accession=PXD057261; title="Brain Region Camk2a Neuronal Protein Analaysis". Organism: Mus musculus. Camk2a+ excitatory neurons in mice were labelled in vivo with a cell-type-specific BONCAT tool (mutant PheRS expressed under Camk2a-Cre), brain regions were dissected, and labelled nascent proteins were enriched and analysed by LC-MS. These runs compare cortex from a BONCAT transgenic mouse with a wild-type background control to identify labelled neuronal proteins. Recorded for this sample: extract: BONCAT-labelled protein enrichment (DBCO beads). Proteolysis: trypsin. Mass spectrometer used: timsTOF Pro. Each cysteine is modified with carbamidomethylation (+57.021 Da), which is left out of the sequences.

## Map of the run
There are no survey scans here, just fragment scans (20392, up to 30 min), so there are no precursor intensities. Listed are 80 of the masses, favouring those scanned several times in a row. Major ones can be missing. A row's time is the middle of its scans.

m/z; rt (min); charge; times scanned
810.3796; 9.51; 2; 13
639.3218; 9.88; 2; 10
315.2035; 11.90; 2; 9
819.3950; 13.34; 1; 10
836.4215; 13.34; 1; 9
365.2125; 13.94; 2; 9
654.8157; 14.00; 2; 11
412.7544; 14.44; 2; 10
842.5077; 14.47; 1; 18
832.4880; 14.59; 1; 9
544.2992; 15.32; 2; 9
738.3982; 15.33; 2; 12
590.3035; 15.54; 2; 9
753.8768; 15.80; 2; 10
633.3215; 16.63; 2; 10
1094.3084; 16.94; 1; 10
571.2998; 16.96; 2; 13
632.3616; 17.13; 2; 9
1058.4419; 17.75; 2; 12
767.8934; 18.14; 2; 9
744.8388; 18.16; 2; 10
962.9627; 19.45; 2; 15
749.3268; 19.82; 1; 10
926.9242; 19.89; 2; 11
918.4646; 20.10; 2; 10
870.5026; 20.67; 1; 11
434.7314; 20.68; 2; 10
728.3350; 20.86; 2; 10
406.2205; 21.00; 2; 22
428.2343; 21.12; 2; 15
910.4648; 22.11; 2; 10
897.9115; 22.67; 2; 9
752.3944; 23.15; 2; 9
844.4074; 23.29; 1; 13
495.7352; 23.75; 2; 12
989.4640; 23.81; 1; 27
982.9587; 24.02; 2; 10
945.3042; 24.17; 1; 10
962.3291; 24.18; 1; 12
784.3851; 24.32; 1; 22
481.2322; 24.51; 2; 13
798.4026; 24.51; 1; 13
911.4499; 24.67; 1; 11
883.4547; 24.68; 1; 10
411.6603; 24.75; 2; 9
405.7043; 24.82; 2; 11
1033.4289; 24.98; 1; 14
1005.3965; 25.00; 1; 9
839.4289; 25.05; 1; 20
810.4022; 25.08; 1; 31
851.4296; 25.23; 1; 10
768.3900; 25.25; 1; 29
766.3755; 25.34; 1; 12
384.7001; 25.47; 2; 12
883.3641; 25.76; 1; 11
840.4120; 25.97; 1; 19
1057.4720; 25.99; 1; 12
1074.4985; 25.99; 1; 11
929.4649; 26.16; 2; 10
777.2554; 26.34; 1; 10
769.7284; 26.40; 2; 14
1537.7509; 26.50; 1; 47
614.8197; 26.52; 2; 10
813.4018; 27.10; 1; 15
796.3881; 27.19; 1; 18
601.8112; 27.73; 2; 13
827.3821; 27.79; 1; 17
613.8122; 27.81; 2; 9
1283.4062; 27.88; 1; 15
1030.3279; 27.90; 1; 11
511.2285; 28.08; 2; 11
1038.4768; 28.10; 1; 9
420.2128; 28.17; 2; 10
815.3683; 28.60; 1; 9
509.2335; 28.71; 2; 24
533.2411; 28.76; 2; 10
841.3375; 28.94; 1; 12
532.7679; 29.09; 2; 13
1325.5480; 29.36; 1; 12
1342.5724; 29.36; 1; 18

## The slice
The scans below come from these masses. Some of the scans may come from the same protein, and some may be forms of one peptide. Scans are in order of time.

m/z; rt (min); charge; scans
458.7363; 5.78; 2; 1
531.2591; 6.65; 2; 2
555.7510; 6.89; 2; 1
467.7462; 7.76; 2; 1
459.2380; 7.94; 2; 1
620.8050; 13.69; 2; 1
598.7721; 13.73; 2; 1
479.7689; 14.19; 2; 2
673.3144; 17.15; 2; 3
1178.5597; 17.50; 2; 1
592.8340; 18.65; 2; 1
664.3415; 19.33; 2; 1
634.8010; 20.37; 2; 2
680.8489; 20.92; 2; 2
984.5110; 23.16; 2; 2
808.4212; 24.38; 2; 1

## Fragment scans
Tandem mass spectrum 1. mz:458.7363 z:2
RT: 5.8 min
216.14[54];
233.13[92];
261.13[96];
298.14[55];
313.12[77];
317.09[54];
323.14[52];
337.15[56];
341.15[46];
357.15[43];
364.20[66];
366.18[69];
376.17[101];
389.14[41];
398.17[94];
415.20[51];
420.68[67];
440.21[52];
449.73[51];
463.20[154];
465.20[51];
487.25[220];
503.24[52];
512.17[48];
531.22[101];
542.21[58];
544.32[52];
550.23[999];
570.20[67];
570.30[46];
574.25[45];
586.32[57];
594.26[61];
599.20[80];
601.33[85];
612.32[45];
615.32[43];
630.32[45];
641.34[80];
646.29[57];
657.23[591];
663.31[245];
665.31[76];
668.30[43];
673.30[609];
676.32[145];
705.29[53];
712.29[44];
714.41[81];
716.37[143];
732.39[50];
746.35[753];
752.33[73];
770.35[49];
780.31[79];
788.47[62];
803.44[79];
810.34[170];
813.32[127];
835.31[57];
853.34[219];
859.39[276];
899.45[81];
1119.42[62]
Assignment: unassigned

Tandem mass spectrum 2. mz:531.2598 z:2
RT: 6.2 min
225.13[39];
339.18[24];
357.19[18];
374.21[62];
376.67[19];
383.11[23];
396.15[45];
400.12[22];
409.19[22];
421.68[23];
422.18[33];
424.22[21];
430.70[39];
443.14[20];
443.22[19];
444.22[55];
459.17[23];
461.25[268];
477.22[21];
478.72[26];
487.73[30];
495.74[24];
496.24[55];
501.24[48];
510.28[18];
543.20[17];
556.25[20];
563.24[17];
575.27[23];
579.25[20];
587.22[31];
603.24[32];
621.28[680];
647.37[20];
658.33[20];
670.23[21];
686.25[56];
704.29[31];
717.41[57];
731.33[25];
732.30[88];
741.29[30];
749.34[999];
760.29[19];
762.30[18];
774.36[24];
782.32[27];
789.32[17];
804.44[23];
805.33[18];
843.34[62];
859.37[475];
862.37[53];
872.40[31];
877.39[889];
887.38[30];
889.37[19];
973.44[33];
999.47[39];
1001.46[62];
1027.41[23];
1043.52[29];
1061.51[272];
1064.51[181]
Assignment: ALQQCSQAR [secure, 99%]
Interpreted peaks:
225.13[39] (n/a);
339.18[24] (n/a);
357.19[18] (y3-NH3);
374.21[62] (y3);
376.67[19] (n/a);
383.11[23] (n/a);
396.15[45] (n/a);
400.12[22] (n/a);
409.19[22] (n/a);
421.68[23] (n/a);
422.18[33] (n/a);
424.22[21] (b4-NH3);
430.70[39] (y7-NH3^2+);
443.14[20] (n/a);
443.22[19] (n/a);
444.22[55] (y4-NH3);
459.17[23] (n/a);
461.25[268] (y4);
477.22[21] (n/a);
478.72[26] (n/a);
487.73[30] (n/a);
495.74[24] (y8^2+);
496.24[55] (n/a);
501.24[48] (n/a);
510.28[18] (n/a);
543.20[17] (n/a);
556.25[20] (n/a);
563.24[17] (n/a);
575.27[23] (n/a);
579.25[20] (n/a);
587.22[31] (n/a);
603.24[32] (n/a);
621.28[680] (y5);
647.37[20] (n/a);
658.33[20] (n/a);
670.23[21] (n/a);
686.25[56] (n/a);
704.29[31] (n/a);
717.41[57] (n/a);
731.33[25] (y6-H2O);
732.30[88] (y6-NH3);
741.29[30] (n/a);
749.34[999] (y6);
760.29[19] (n/a);
762.30[18] (n/a);
774.36[24] (n/a);
782.32[27] (n/a);
789.32[17] (n/a);
804.44[23] (n/a);
805.33[18] (n/a);
843.34[62] (n/a);
859.37[475] (y7-H2O);
862.37[53] (n/a);
872.40[31] (n/a);
877.39[889] (y7);
887.38[30] (n/a);
889.37[19] (n/a);
973.44[33] (y8-NH3);
999.47[39] (n/a);
1001.46[62] (n/a);
1027.41[23] (n/a);
1043.52[29] (n/a);
1061.51[272] (p);
1064.51[181] (n/a)

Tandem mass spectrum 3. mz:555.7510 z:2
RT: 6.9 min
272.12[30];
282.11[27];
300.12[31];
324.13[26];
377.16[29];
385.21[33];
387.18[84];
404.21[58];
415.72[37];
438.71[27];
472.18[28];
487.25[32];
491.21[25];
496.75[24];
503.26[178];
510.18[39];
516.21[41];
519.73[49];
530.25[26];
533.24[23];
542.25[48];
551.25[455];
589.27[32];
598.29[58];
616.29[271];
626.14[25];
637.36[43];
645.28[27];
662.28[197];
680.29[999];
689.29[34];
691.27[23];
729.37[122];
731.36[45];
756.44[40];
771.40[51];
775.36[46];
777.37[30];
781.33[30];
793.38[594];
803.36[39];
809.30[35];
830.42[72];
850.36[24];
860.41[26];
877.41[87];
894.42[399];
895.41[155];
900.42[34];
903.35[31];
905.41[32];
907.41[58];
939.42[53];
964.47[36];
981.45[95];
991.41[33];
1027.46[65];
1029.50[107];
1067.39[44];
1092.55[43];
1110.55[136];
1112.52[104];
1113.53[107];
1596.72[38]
Assignment: ESTLEM[+15.9949]QEK [secure, 99%]
Interpreted peaks:
272.12[30] (n/a);
282.11[27] (n/a);
300.12[31] (b3-H2O);
324.13[26] (n/a);
377.16[29] (n/a);
385.21[33] (n/a);
387.18[84] (y3-NH3);
404.21[58] (y3);
415.72[37] (n/a);
438.71[27] (y7-H2O^2+);
472.18[28] (n/a);
487.25[32] (y4-CH4SO);
491.21[25] (n/a);
496.75[24] (n/a);
503.26[178] (n/a);
510.18[39] (n/a);
516.21[41] (n/a);
519.73[49] (n/a);
530.25[26] (n/a);
533.24[23] (y4-H2O);
542.25[48] (b5-H2O);
551.25[455] (y4);
589.27[32] (n/a);
598.29[58] (n/a);
616.29[271] (y5-CH4SO);
626.14[25] (n/a);
637.36[43] (n/a);
645.28[27] (n/a);
662.28[197] (y5-H2O);
680.29[999] (y5);
689.29[34] (n/a);
691.27[23] (n/a);
729.37[122] (y6-CH4SO);
731.36[45] (n/a);
756.44[40] (n/a);
771.40[51] (n/a);
775.36[46] (y6-H2O);
777.37[30] (n/a);
781.33[30] (n/a);
793.38[594] (y6);
803.36[39] (n/a);
809.30[35] (n/a);
830.42[72] (y7-CH4SO);
850.36[24] (n/a);
860.41[26] (n/a);
877.41[87] (y7-NH3);
894.42[399] (y7);
895.41[155] (n/a);
900.42[34] (n/a);
903.35[31] (n/a);
905.41[32] (n/a);
907.41[58] (n/a);
939.42[53] (n/a);
964.47[36] (n/a);
981.45[95] (y8);
991.41[33] (n/a);
1027.46[65] (n/a);
1029.50[107] (n/a);
1067.39[44] (n/a);
1092.55[43] (n/a);
1110.55[136] (n/a);
1112.52[104] (n/a);
1113.53[107] (n/a);
1596.72[38] (n/a)

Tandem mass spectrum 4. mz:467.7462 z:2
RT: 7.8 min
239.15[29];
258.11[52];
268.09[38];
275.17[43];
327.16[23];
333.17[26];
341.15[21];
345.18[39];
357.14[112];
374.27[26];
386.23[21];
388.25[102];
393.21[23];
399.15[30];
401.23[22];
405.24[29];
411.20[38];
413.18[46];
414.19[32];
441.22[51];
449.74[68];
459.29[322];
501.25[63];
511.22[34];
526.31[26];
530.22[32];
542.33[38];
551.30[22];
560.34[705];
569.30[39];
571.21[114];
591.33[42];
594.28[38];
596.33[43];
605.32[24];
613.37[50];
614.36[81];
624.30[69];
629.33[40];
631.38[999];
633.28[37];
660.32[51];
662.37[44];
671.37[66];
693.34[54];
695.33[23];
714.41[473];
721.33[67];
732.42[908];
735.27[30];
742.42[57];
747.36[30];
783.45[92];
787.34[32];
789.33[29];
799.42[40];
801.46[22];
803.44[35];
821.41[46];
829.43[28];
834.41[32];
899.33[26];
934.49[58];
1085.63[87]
Assignment: DSTATALQK [secure, 99%]
Interpreted peaks:
239.15[29] (n/a);
258.11[52] (n/a);
268.09[38] (n/a);
275.17[43] (y2);
327.16[23] (n/a);
333.17[26] (n/a);
341.15[21] (n/a);
345.18[39] (TATA internal);
357.14[112] (n/a);
374.27[26] (n/a);
386.23[21] (n/a);
388.25[102] (y3);
393.21[23] (n/a);
399.15[30] (n/a);
401.23[22] (n/a);
405.24[29] (n/a);
411.20[38] (n/a);
413.18[46] (n/a);
414.19[32] (n/a);
441.22[51] (n/a);
449.74[68] (n/a);
459.29[322] (y4);
501.25[63] (n/a);
511.22[34] (n/a);
526.31[26] (n/a);
530.22[32] (n/a);
542.33[38] (y5-H2O);
551.30[22] (n/a);
560.34[705] (y5);
569.30[39] (n/a);
571.21[114] (n/a);
591.33[42] (n/a);
594.28[38] (n/a);
596.33[43] (n/a);
605.32[24] (n/a);
613.37[50] (y6-H2O);
614.36[81] (n/a);
624.30[69] (n/a);
629.33[40] (n/a);
631.38[999] (y6);
633.28[37] (n/a);
660.32[51] (b7);
662.37[44] (n/a);
671.37[66] (n/a);
693.34[54] (n/a);
695.33[23] (n/a);
714.41[473] (y7-H2O);
721.33[67] (n/a);
732.42[908] (y7);
735.27[30] (n/a);
742.42[57] (n/a);
747.36[30] (n/a);
783.45[92] (n/a);
787.34[32] (n/a);
789.33[29] (n/a);
799.42[40] (n/a);
801.46[22] (n/a);
803.44[35] (n/a);
821.41[46] (n/a);
829.43[28] (n/a);
834.41[32] (n/a);
899.33[26] (n/a);
934.49[58] (n/a);
1085.63[87] (n/a)

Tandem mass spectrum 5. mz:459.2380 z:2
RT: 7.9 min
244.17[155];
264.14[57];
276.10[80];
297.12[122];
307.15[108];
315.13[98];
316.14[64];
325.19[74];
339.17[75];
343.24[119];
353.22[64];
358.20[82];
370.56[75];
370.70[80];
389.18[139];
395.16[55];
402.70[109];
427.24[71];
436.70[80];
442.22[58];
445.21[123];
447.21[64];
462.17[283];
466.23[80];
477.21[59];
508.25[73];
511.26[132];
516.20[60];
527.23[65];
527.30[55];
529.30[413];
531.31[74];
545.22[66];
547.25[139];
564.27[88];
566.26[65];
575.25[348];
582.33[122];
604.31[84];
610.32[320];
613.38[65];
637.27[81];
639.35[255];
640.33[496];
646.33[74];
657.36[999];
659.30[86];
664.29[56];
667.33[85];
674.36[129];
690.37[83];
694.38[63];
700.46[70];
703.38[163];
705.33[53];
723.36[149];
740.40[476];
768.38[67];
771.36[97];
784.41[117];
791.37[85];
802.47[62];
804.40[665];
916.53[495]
Assignment: LM[+15.9949]QGEVPK [secure, 99%]
Interpreted peaks:
244.17[155] (y2);
264.14[57] (n/a);
276.10[80] (M[+15.9949]Q internal);
297.12[122] (QGE-H2O internal);
307.15[108] (n/a);
315.13[98] (QGE internal);
316.14[64] (n/a);
325.19[74] (n/a);
339.17[75] (n/a);
343.24[119] (y3);
353.22[64] (n/a);
358.20[82] (n/a);
370.56[75] (n/a);
370.70[80] (y7-CH4SO^2+);
389.18[139] (b3);
395.16[55] (n/a);
402.70[109] (y7^2+);
427.24[71] (p-CH4SO^2+);
436.70[80] (n/a);
442.22[58] (n/a);
445.21[123] (n/a);
447.21[64] (n/a);
462.17[283] (M[+15.9949]QGE internal);
466.23[80] (n/a);
477.21[59] (n/a);
508.25[73] (n/a);
511.26[132] (n/a);
516.20[60] (n/a);
527.23[65] (n/a);
527.30[55] (n/a);
529.30[413] (y5);
531.31[74] (n/a);
545.22[66] (n/a);
547.25[139] (a5);
564.27[88] (n/a);
566.26[65] (n/a);
575.25[348] (b5);
582.33[122] (n/a);
604.31[84] (n/a);
610.32[320] (b6-CH4SO);
613.38[65] (n/a);
637.27[81] (n/a);
639.35[255] (y6-H2O);
640.33[496] (y6-NH3);
646.33[74] (n/a);
657.36[999] (y6);
659.30[86] (n/a);
664.29[56] (n/a);
667.33[85] (n/a);
674.36[129] (n/a);
690.37[83] (n/a);
694.38[63] (n/a);
700.46[70] (n/a);
703.38[163] (n/a);
705.33[53] (n/a);
723.36[149] (n/a);
740.40[476] (y7-CH4SO);
768.38[67] (n/a);
771.36[97] (b7);
784.41[117] (n/a);
791.37[85] (n/a);
802.47[62] (n/a);
804.40[665] (y7);
916.53[495] (n/a)

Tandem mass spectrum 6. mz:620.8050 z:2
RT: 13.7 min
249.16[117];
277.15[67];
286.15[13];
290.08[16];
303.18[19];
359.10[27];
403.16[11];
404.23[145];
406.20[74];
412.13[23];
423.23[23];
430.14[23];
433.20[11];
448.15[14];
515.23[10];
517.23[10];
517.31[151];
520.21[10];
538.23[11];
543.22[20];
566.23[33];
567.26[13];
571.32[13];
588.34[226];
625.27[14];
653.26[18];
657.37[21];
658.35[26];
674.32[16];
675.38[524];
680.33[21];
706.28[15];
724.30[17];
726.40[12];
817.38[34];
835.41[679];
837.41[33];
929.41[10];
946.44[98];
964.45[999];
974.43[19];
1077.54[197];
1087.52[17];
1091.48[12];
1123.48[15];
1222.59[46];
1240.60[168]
Assignment: YLECSALTQR [secure, 99%]
Interpreted peaks:
249.16[117] (a2);
277.15[67] (b2);
286.15[13] (n/a);
290.08[16] (EC internal);
303.18[19] (y2);
359.10[27] (n/a);
403.16[11] (n/a);
404.23[145] (y3);
406.20[74] (b3);
412.13[23] (n/a);
423.23[23] (n/a);
430.14[23] (n/a);
433.20[11] (n/a);
448.15[14] (ECSA internal);
515.23[10] (n/a);
517.23[10] (n/a);
517.31[151] (y4);
520.21[10] (n/a);
538.23[11] (a4);
543.22[20] (n/a);
566.23[33] (b4);
567.26[13] (n/a);
571.32[13] (y5-NH3);
588.34[226] (y5);
625.27[14] (n/a);
653.26[18] (b5);
657.37[21] (y6-H2O);
658.35[26] (y6-NH3);
674.32[16] (n/a);
675.38[524] (y6);
680.33[21] (n/a);
706.28[15] (b6-H2O);
724.30[17] (b6);
726.40[12] (n/a);
817.38[34] (n/a);
835.41[679] (y7);
837.41[33] (n/a);
929.41[10] (n/a);
946.44[98] (y8-H2O);
964.45[999] (y8);
974.43[19] (n/a);
1077.54[197] (y9);
1087.52[17] (n/a);
1091.48[12] (n/a);
1123.48[15] (n/a);
1222.59[46] (n/a);
1240.60[168] (p)

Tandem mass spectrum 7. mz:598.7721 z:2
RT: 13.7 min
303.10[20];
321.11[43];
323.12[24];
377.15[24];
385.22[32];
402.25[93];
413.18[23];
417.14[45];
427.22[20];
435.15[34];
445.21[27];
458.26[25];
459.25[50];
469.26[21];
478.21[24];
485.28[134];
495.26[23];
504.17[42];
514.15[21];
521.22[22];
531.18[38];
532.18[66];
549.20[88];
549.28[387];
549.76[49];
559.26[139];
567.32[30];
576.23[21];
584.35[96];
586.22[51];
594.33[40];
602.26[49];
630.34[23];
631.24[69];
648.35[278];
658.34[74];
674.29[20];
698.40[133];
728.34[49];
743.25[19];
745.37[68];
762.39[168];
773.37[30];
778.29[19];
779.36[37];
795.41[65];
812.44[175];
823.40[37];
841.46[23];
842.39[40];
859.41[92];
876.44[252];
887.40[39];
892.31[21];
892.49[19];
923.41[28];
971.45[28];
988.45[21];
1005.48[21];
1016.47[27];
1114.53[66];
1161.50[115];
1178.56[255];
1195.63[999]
Assignment: [+27.9949]-YENNVM[+15.9949]NIR [probable, 85%]
Interpreted peaks:
303.10[20] (n/a);
321.11[43] (b2);
323.12[24] (n/a);
377.15[24] (n/a);
385.22[32] (y3-NH3);
402.25[93] (y3);
413.18[23] (n/a);
417.14[45] (b3-H2O);
427.22[20] (n/a);
435.15[34] (b3);
445.21[27] (n/a);
458.26[25] (n/a);
459.25[50] (n/a);
469.26[21] (n/a);
478.21[24] (n/a);
485.28[134] (y4-CH4SO);
495.26[23] (n/a);
504.17[42] (n/a);
514.15[21] (n/a);
521.22[22] (n/a);
531.18[38] (b4-H2O);
532.18[66] (n/a);
549.20[88] (b4);
549.28[387] (y4);
549.76[49] (n/a);
559.26[139] (n/a);
567.32[30] (n/a);
576.23[21] (n/a);
584.35[96] (y5-CH4SO);
586.22[51] (n/a);
594.33[40] (n/a);
602.26[49] (n/a);
630.34[23] (n/a);
631.24[69] (b5-NH3);
648.35[278] (y5);
658.34[74] (n/a);
674.29[20] (n/a);
698.40[133] (y6-CH4SO);
728.34[49] (n/a);
743.25[19] (n/a);
745.37[68] (y6-NH3);
762.39[168] (y6);
773.37[30] (n/a);
778.29[19] (n/a);
779.36[37] (n/a);
795.41[65] (n/a);
812.44[175] (y7-CH4SO);
823.40[37] (n/a);
841.46[23] (n/a);
842.39[40] (n/a);
859.41[92] (y7-NH3);
876.44[252] (y7);
887.40[39] (n/a);
892.31[21] (b7-NH3);
892.49[19] (n/a);
923.41[28] (n/a);
971.45[28] (n/a);
988.45[21] (y8-NH3);
1005.48[21] (y8);
1016.47[27] (n/a);
1114.53[66] (n/a);
1161.50[115] (n/a);
1178.56[255] (n/a);
1195.63[999] (n/a)

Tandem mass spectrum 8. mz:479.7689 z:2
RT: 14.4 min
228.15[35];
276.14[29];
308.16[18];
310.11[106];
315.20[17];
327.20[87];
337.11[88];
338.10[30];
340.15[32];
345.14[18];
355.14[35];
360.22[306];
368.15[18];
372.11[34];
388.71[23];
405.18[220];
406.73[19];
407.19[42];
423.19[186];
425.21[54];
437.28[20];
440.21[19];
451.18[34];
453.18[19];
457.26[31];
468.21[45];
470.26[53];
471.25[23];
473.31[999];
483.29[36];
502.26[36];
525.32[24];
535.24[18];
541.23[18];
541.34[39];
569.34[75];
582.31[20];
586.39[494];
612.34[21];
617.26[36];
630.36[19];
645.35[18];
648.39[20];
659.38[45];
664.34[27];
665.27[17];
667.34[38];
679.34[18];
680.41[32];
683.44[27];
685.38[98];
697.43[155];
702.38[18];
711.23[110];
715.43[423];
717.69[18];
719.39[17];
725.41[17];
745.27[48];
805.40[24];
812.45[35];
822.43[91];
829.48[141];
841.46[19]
Assignment: ENEILNVK [probable, 90%]
Interpreted peaks:
228.15[35] (n/a);
276.14[29] (n/a);
308.16[18] (n/a);
310.11[106] (n/a);
315.20[17] (n/a);
327.20[87] (LNV internal);
337.11[88] (n/a);
338.10[30] (n/a);
340.15[32] (n/a);
345.14[18] (a3);
355.14[35] (n/a);
360.22[306] (y3);
368.15[18] (n/a);
372.11[34] (n/a);
388.71[23] (n/a);
405.18[220] (n/a);
406.73[19] (y7-NH3^2+);
407.19[42] (n/a);
423.19[186] (n/a);
425.21[54] (n/a);
437.28[20] (n/a);
440.21[19] (n/a);
451.18[34] (n/a);
453.18[19] (n/a);
457.26[31] (n/a);
468.21[45] (b4-H2O);
470.26[53] (NEIL internal);
471.25[23] (p-NH3^2+);
473.31[999] (y4);
483.29[36] (n/a);
502.26[36] (n/a);
525.32[24] (n/a);
535.24[18] (n/a);
541.23[18] (n/a);
541.34[39] (n/a);
569.34[75] (n/a);
582.31[20] (n/a);
586.39[494] (y5);
612.34[21] (n/a);
617.26[36] (n/a);
630.36[19] (n/a);
645.35[18] (n/a);
648.39[20] (n/a);
659.38[45] (n/a);
664.34[27] (n/a);
665.27[17] (n/a);
667.34[38] (n/a);
679.34[18] (n/a);
680.41[32] (n/a);
683.44[27] (n/a);
685.38[98] (n/a);
697.43[155] (y6-H2O);
702.38[18] (n/a);
711.23[110] (n/a);
715.43[423] (y6);
717.69[18] (n/a);
719.39[17] (n/a);
725.41[17] (n/a);
745.27[48] (n/a);
805.40[24] (n/a);
812.45[35] (y7-NH3);
822.43[91] (n/a);
829.48[141] (y7);
841.46[19] (n/a)

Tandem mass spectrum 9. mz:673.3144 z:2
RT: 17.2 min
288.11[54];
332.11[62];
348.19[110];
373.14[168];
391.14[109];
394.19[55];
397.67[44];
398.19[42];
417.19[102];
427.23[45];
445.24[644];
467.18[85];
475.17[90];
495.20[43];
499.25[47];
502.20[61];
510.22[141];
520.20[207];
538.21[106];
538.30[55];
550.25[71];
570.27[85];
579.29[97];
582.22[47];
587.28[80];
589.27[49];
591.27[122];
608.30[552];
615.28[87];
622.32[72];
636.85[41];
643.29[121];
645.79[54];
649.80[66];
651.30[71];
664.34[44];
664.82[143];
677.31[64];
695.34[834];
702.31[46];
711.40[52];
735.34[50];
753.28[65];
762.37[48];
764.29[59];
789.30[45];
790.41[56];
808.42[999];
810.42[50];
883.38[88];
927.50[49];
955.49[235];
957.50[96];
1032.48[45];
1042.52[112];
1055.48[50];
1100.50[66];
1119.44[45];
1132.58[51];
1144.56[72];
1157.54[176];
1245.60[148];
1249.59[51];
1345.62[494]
Assignment: TSDSFLSYPSNK [secure, 99%]
Interpreted peaks:
288.11[54] (n/a);
332.11[62] (n/a);
348.19[110] (y3);
373.14[168] (b4-H2O);
391.14[109] (b4);
394.19[55] (n/a);
397.67[44] (n/a);
398.19[42] (n/a);
417.19[102] (n/a);
427.23[45] (y4-H2O);
445.24[644] (y4);
467.18[85] (n/a);
475.17[90] (n/a);
495.20[43] (n/a);
499.25[47] (n/a);
502.20[61] (n/a);
510.22[141] (a5);
520.20[207] (b5-H2O);
538.21[106] (b5);
538.30[55] (n/a);
550.25[71] (n/a);
570.27[85] (y10-H2O^2+);
579.29[97] (n/a);
582.22[47] (n/a);
587.28[80] (n/a);
589.27[49] (n/a);
591.27[122] (y5-NH3);
608.30[552] (y5);
615.28[87] (n/a);
622.32[72] (n/a);
636.85[41] (n/a);
643.29[121] (n/a);
645.79[54] (n/a);
649.80[66] (n/a);
651.30[71] (b6);
664.34[44] (n/a);
664.82[143] (n/a);
677.31[64] (n/a);
695.34[834] (y6);
702.31[46] (n/a);
711.40[52] (n/a);
735.34[50] (n/a);
753.28[65] (n/a);
762.37[48] (n/a);
764.29[59] (n/a);
789.30[45] (n/a);
790.41[56] (y7-H2O);
808.42[999] (y7);
810.42[50] (n/a);
883.38[88] (b8-H2O);
927.50[49] (n/a);
955.49[235] (y8);
957.50[96] (n/a);
1032.48[45] (n/a);
1042.52[112] (y9);
1055.48[50] (n/a);
1100.50[66] (n/a);
1119.44[45] (n/a);
1132.58[51] (n/a);
1144.56[72] (n/a);
1157.54[176] (y10);
1245.60[148] (n/a);
1249.59[51] (n/a);
1345.62[494] (p)

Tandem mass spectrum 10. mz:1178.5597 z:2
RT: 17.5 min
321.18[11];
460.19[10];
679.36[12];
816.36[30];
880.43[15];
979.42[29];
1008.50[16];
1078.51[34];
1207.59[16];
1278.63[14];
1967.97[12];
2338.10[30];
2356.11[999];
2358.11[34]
Assignment: VCEADAGLYVAQAQNSSGTLSSK [probable, 90%]
Interpreted peaks:
321.18[11] (y3);
460.19[10] (b4);
679.36[12] (y7);
816.36[30] (b8);
880.43[15] (y9);
979.42[29] (b9);
1008.50[16] (y10);
1078.51[34] (n/a);
1207.59[16] (y12);
1278.63[14] (y13);
1967.97[12] (y20);
2338.10[30] (n/a);
2356.11[999] (p);
2358.11[34] (n/a)

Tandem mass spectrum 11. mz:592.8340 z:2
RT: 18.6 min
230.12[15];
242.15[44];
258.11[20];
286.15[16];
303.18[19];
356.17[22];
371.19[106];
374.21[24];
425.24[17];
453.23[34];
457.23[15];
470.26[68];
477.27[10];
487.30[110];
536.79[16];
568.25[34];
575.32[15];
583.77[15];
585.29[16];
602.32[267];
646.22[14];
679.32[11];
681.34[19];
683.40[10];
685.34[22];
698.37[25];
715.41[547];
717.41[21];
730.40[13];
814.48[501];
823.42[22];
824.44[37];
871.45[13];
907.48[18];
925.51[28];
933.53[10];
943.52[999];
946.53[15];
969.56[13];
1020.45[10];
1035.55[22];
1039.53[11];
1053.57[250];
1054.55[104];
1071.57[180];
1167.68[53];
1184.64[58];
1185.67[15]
Assignment: IQEVIDLAQR [secure, 99%]
Interpreted peaks:
230.12[15] (n/a);
242.15[44] (b2);
258.11[20] (QE internal);
286.15[16] (y2-NH3);
303.18[19] (y2);
356.17[22] (n/a);
371.19[106] (b3);
374.21[24] (y3);
425.24[17] (n/a);
453.23[34] (b4-NH3);
457.23[15] (EVID internal);
470.26[68] (b4);
477.27[10] (n/a);
487.30[110] (y4);
536.79[16] (n/a);
568.25[34] (n/a);
575.32[15] (n/a);
583.77[15] (n/a);
585.29[16] (y5-NH3);
602.32[267] (y5);
646.22[14] (n/a);
679.32[11] (n/a);
681.34[19] (b6-NH3);
683.40[10] (n/a);
685.34[22] (n/a);
698.37[25] (b6);
715.41[547] (y6);
717.41[21] (n/a);
730.40[13] (n/a);
814.48[501] (y7);
823.42[22] (n/a);
824.44[37] (n/a);
871.45[13] (n/a);
907.48[18] (n/a);
925.51[28] (y8-H2O);
933.53[10] (n/a);
943.52[999] (y8);
946.53[15] (n/a);
969.56[13] (n/a);
1020.45[10] (n/a);
1035.55[22] (n/a);
1039.53[11] (n/a);
1053.57[250] (y9-H2O);
1054.55[104] (y9-NH3);
1071.57[180] (y9);
1167.68[53] (n/a);
1184.64[58] (n/a);
1185.67[15] (n/a)

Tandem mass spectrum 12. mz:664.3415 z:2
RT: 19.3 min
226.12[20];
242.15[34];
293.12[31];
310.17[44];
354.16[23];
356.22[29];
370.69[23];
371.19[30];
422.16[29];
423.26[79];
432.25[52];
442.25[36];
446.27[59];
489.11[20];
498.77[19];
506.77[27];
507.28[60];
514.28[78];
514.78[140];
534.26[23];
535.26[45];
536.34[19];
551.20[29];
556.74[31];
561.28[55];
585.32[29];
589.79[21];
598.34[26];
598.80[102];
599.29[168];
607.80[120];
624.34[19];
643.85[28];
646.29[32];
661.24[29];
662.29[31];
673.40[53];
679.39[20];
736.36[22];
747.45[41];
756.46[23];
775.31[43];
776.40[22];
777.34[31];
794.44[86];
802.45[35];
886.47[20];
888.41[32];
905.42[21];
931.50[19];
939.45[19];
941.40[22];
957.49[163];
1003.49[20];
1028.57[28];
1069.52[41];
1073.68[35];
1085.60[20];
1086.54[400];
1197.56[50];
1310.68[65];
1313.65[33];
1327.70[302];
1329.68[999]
Assignment: IQEYEEILYK [secure, 99%]
Interpreted peaks:
226.12[20] (n/a);
242.15[34] (b2);
293.12[31] (n/a);
310.17[44] (y2);
354.16[23] (b3-NH3);
356.22[29] (EIL internal);
370.69[23] (n/a);
371.19[30] (b3);
422.16[29] (EYE internal);
423.26[79] (y3);
432.25[52] (n/a);
442.25[36] (n/a);
446.27[59] (n/a);
489.11[20] (n/a);
498.77[19] (n/a);
506.77[27] (n/a);
507.28[60] (n/a);
514.28[78] (n/a);
514.78[140] (n/a);
534.26[23] (b4);
535.26[45] (y8-NH3^2+);
536.34[19] (y4);
551.20[29] (EYEE internal);
556.74[31] (n/a);
561.28[55] (n/a);
585.32[29] (n/a);
589.79[21] (n/a);
598.34[26] (n/a);
598.80[102] (y9-H2O^2+);
599.29[168] (y9-NH3^2+);
607.80[120] (y9^2+);
624.34[19] (n/a);
643.85[28] (n/a);
646.29[32] (n/a);
661.24[29] (n/a);
662.29[31] (n/a);
673.40[53] (n/a);
679.39[20] (n/a);
736.36[22] (n/a);
747.45[41] (n/a);
756.46[23] (n/a);
775.31[43] (b6-NH3);
776.40[22] (n/a);
777.34[31] (n/a);
794.44[86] (y6);
802.45[35] (n/a);
886.47[20] (n/a);
888.41[32] (b7-NH3);
905.42[21] (b7);
931.50[19] (n/a);
939.45[19] (n/a);
941.40[22] (n/a);
957.49[163] (y7);
1003.49[20] (n/a);
1028.57[28] (n/a);
1069.52[41] (y8-NH3);
1073.68[35] (n/a);
1085.60[20] (n/a);
1086.54[400] (y8);
1197.56[50] (y9-NH3);
1310.68[65] (n/a);
1313.65[33] (n/a);
1327.70[302] (n/a);
1329.68[999] (n/a)

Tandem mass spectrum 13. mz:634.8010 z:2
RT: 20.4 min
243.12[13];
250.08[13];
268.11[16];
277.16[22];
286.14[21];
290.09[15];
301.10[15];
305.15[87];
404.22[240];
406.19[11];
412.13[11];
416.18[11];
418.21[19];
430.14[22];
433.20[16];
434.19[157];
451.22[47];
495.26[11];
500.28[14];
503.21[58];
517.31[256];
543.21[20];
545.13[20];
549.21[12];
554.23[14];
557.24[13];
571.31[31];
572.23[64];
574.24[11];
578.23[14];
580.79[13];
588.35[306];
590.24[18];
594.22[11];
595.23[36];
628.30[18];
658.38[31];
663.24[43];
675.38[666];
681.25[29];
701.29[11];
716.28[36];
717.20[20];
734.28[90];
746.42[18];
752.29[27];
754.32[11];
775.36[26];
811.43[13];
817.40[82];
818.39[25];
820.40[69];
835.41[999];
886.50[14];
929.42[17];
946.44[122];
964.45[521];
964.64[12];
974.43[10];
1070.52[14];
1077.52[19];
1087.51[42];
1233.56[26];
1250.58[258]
Compared with scan 6, the neutral mass is about 27.99 Da heavier. The peaks in common include that scan's y3, y4, y5, y6, y7, y8 and y9. Moved by the same mass: that scan's b2 to 305.15, b3 to 434.19, b4 to 594.22, b5 to 681.25, b6 to 752.29.
Assignment: [+27.9949]-YLECSALTQR [probable, 90%]
Interpreted peaks:
243.12[13] (n/a);
250.08[13] (n/a);
268.11[16] (n/a);
277.16[22] (a2);
286.14[21] (n/a);
290.09[15] (n/a);
301.10[15] (n/a);
305.15[87] (b2);
404.22[240] (y3);
406.19[11] (a3);
412.13[11] (n/a);
416.18[11] (b3-H2O);
418.21[19] (y7^2+);
430.14[22] (n/a);
433.20[16] (n/a);
434.19[157] (b3);
451.22[47] (n/a);
495.26[11] (n/a);
500.28[14] (y4-NH3);
503.21[58] (n/a);
517.31[256] (y4);
543.21[20] (n/a);
545.13[20] (n/a);
549.21[12] (n/a);
554.23[14] (n/a);
557.24[13] (n/a);
571.31[31] (n/a);
572.23[64] (n/a);
574.24[11] (n/a);
578.23[14] (n/a);
580.79[13] (n/a);
588.35[306] (y5);
590.24[18] (n/a);
594.22[11] (b4);
595.23[36] (n/a);
628.30[18] (n/a);
658.38[31] (n/a);
663.24[43] (b5-H2O);
675.38[666] (y6);
681.25[29] (b5);
701.29[11] (n/a);
716.28[36] (n/a);
717.20[20] (n/a);
734.28[90] (b6-H2O);
746.42[18] (n/a);
752.29[27] (b6);
754.32[11] (n/a);
775.36[26] (n/a);
811.43[13] (n/a);
817.40[82] (y7-H2O);
818.39[25] (y7-NH3);
820.40[69] (n/a);
835.41[999] (y7);
886.50[14] (n/a);
929.42[17] (n/a);
946.44[122] (y8-H2O);
964.45[521] (y8);
964.64[12] (n/a);
974.43[10] (n/a);
1070.52[14] (n/a);
1077.52[19] (y9);
1087.51[42] (n/a);
1233.56[26] (n/a);
1250.58[258] (n/a)

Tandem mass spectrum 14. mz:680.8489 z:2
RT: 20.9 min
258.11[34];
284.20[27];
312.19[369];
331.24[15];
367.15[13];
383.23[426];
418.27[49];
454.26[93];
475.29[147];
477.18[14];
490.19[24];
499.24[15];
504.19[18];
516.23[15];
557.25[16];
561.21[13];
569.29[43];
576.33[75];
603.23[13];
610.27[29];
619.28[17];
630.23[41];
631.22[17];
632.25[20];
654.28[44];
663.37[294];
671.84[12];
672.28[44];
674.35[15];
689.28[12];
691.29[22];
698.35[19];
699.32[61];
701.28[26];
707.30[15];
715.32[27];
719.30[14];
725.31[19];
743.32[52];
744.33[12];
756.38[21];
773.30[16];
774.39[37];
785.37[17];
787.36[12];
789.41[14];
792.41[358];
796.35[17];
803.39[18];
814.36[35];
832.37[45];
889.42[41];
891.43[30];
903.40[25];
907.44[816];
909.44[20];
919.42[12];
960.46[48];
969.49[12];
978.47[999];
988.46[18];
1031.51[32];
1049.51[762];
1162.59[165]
Assignment: ALTPADWQM[+15.9949]IAK [probable, 90%]
Interpreted peaks:
258.11[34] (n/a);
284.20[27] (n/a);
312.19[369] (LTP internal);
331.24[15] (y3);
367.15[13] (n/a);
383.23[426] (b4);
418.27[49] (n/a);
454.26[93] (b5);
475.29[147] (n/a);
477.18[14] (n/a);
490.19[24] (n/a);
499.24[15] (n/a);
504.19[18] (n/a);
516.23[15] (n/a);
557.25[16] (n/a);
561.21[13] (n/a);
569.29[43] (b6);
576.33[75] (n/a);
603.23[13] (n/a);
610.27[29] (n/a);
619.28[17] (n/a);
630.23[41] (n/a);
631.22[17] (n/a);
632.25[20] (n/a);
654.28[44] (n/a);
663.37[294] (n/a);
671.84[12] (p-H2O^2+);
672.28[44] (n/a);
674.35[15] (n/a);
689.28[12] (n/a);
691.29[22] (n/a);
698.35[19] (n/a);
699.32[61] (n/a);
701.28[26] (n/a);
707.30[15] (n/a);
715.32[27] (n/a);
719.30[14] (n/a);
725.31[19] (n/a);
743.32[52] (n/a);
744.33[12] (n/a);
756.38[21] (n/a);
773.30[16] (n/a);
774.39[37] (n/a);
785.37[17] (n/a);
787.36[12] (n/a);
789.41[14] (n/a);
792.41[358] (y6);
796.35[17] (n/a);
803.39[18] (n/a);
814.36[35] (n/a);
832.37[45] (n/a);
889.42[41] (y7-H2O);
891.43[30] (n/a);
903.40[25] (n/a);
907.44[816] (y7);
909.44[20] (n/a);
919.42[12] (n/a);
960.46[48] (y8-H2O);
969.49[12] (n/a);
978.47[999] (y8);
988.46[18] (n/a);
1031.51[32] (n/a);
1049.51[762] (n/a);
1162.59[165] (n/a)

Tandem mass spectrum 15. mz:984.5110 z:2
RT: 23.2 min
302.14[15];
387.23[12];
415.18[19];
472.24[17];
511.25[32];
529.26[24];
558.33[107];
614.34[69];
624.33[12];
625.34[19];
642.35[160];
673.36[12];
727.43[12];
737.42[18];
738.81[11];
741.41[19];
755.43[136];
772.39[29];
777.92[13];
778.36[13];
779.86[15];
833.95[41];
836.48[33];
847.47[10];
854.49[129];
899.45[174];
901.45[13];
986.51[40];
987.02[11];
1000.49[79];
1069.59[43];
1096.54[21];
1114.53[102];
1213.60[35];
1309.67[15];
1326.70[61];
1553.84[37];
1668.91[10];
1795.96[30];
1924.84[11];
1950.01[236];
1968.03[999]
Assignment: ATEIGGILVNTPEDPNLSK [secure, 99%]
Interpreted peaks:
302.14[15] (b3);
387.23[12] (n/a);
415.18[19] (n/a);
472.24[17] (b5);
511.25[32] (b6-H2O);
529.26[24] (b6);
558.33[107] (y5);
614.34[69] (n/a);
624.33[12] (b7-H2O);
625.34[19] (n/a);
642.35[160] (b7);
673.36[12] (y6);
727.43[12] (a8);
737.42[18] (b8-H2O);
738.81[11] (n/a);
741.41[19] (n/a);
755.43[136] (b8);
772.39[29] (n/a);
777.92[13] (n/a);
778.36[13] (n/a);
779.86[15] (n/a);
833.95[41] (y16^2+);
836.48[33] (b9-H2O);
847.47[10] (n/a);
854.49[129] (b9);
899.45[174] (y8);
901.45[13] (n/a);
986.51[40] (n/a);
987.02[11] (n/a);
1000.49[79] (y9);
1069.59[43] (b11);
1096.54[21] (y10-H2O);
1114.53[102] (y10);
1213.60[35] (y11);
1309.67[15] (y12-NH3);
1326.70[61] (y12);
1553.84[37] (y15);
1668.91[10] (n/a);
1795.96[30] (y17);
1924.84[11] (n/a);
1950.01[236] (n/a);
1968.03[999] (p)

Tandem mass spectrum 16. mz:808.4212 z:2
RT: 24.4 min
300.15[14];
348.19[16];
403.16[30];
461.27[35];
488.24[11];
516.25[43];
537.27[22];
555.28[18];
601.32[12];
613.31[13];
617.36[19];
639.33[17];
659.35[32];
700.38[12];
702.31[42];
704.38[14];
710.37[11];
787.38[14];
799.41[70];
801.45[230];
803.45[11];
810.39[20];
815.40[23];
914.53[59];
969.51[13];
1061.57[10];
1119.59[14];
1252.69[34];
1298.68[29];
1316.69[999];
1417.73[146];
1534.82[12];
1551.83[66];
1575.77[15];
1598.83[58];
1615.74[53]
Assignment: [+27.9949]-GLTPTGM[+15.9949]LPSGVLSGGK [probable, 90%]
Interpreted peaks:
300.15[14] (b3);
348.19[16] (y4);
403.16[30] (PTGM[+15.9949] internal);
461.27[35] (y5);
488.24[11] (n/a);
516.25[43] (PTGM[+15.9949]L internal);
537.27[22] (b6-H2O);
555.28[18] (b6);
601.32[12] (y13-H2O^2+);
613.31[13] (n/a);
617.36[19] (y7);
639.33[17] (n/a);
659.35[32] (n/a);
700.38[12] (n/a);
702.31[42] (b7);
704.38[14] (y8);
710.37[11] (n/a);
787.38[14] (n/a);
799.41[70] (p-H2O^2+);
801.45[230] (y9);
803.45[11] (n/a);
810.39[20] (n/a);
815.40[23] (b8);
914.53[59] (y10);
969.51[13] (n/a);
1061.57[10] (y11);
1119.59[14] (n/a);
1252.69[34] (y14-CH4SO);
1298.68[29] (y14-H2O);
1316.69[999] (y14);
1417.73[146] (y15);
1534.82[12] (n/a);
1551.83[66] (n/a);
1575.77[15] (n/a);
1598.83[58] (n/a);
1615.74[53] (n/a)

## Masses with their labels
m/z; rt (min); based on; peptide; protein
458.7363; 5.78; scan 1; unassigned; -
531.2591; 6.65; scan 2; ALQQCSQAR; Ccdc141
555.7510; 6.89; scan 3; ESTLEM[+15.9949]QEK; Ccdc141
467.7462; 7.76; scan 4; DSTATALQK; Ccdc141
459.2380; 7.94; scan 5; LM[+15.9949]QGEVPK; Ccdc141
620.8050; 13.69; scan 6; YLECSALTQR; Rac1 (or a close relative)
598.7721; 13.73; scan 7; [+27.9949]-YENNVM[+15.9949]NIR; Ppp3ca (or a close relative)
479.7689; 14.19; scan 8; ENEILNVK; Ccdc141
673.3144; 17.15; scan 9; TSDSFLSYPSNK; Ccdc141
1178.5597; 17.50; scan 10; VCEADAGLYVAQAQNSSGTLSSK; Ccdc141
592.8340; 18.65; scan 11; IQEVIDLAQR; Ccdc141
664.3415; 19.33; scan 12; IQEYEEILYK; Ccdc141
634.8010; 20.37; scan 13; [+27.9949]-YLECSALTQR; Rac1 (or a close relative)
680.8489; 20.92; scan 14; ALTPADWQM[+15.9949]IAK; gag-pol
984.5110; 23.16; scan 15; ATEIGGILVNTPEDPNLSK; Ephx2
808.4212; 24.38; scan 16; [+27.9949]-GLTPTGM[+15.9949]LPSGVLSGGK; Ppp3ca

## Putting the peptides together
- Scans 2, 3, 4, 5, 8, 9, 10, 11 and 12: 9 peptides of Coiled-coil domain-containing protein 141 (Ccdc141, E9Q8Q6). These scans cover residues 402-410, 636-643, 779-788, 968-979, 1070-1079, 1118-1125, 1332-1349 and 1472-1494 of its 1531 residues.
- Scans 7 and 16: 2 peptides of Protein phosphatase 3 catalytic subunit alpha (Ppp3ca, P63328). These scans cover residues 324-332 and 425-441 of its 521 residues. 1 of the peptides could also come from a close relative.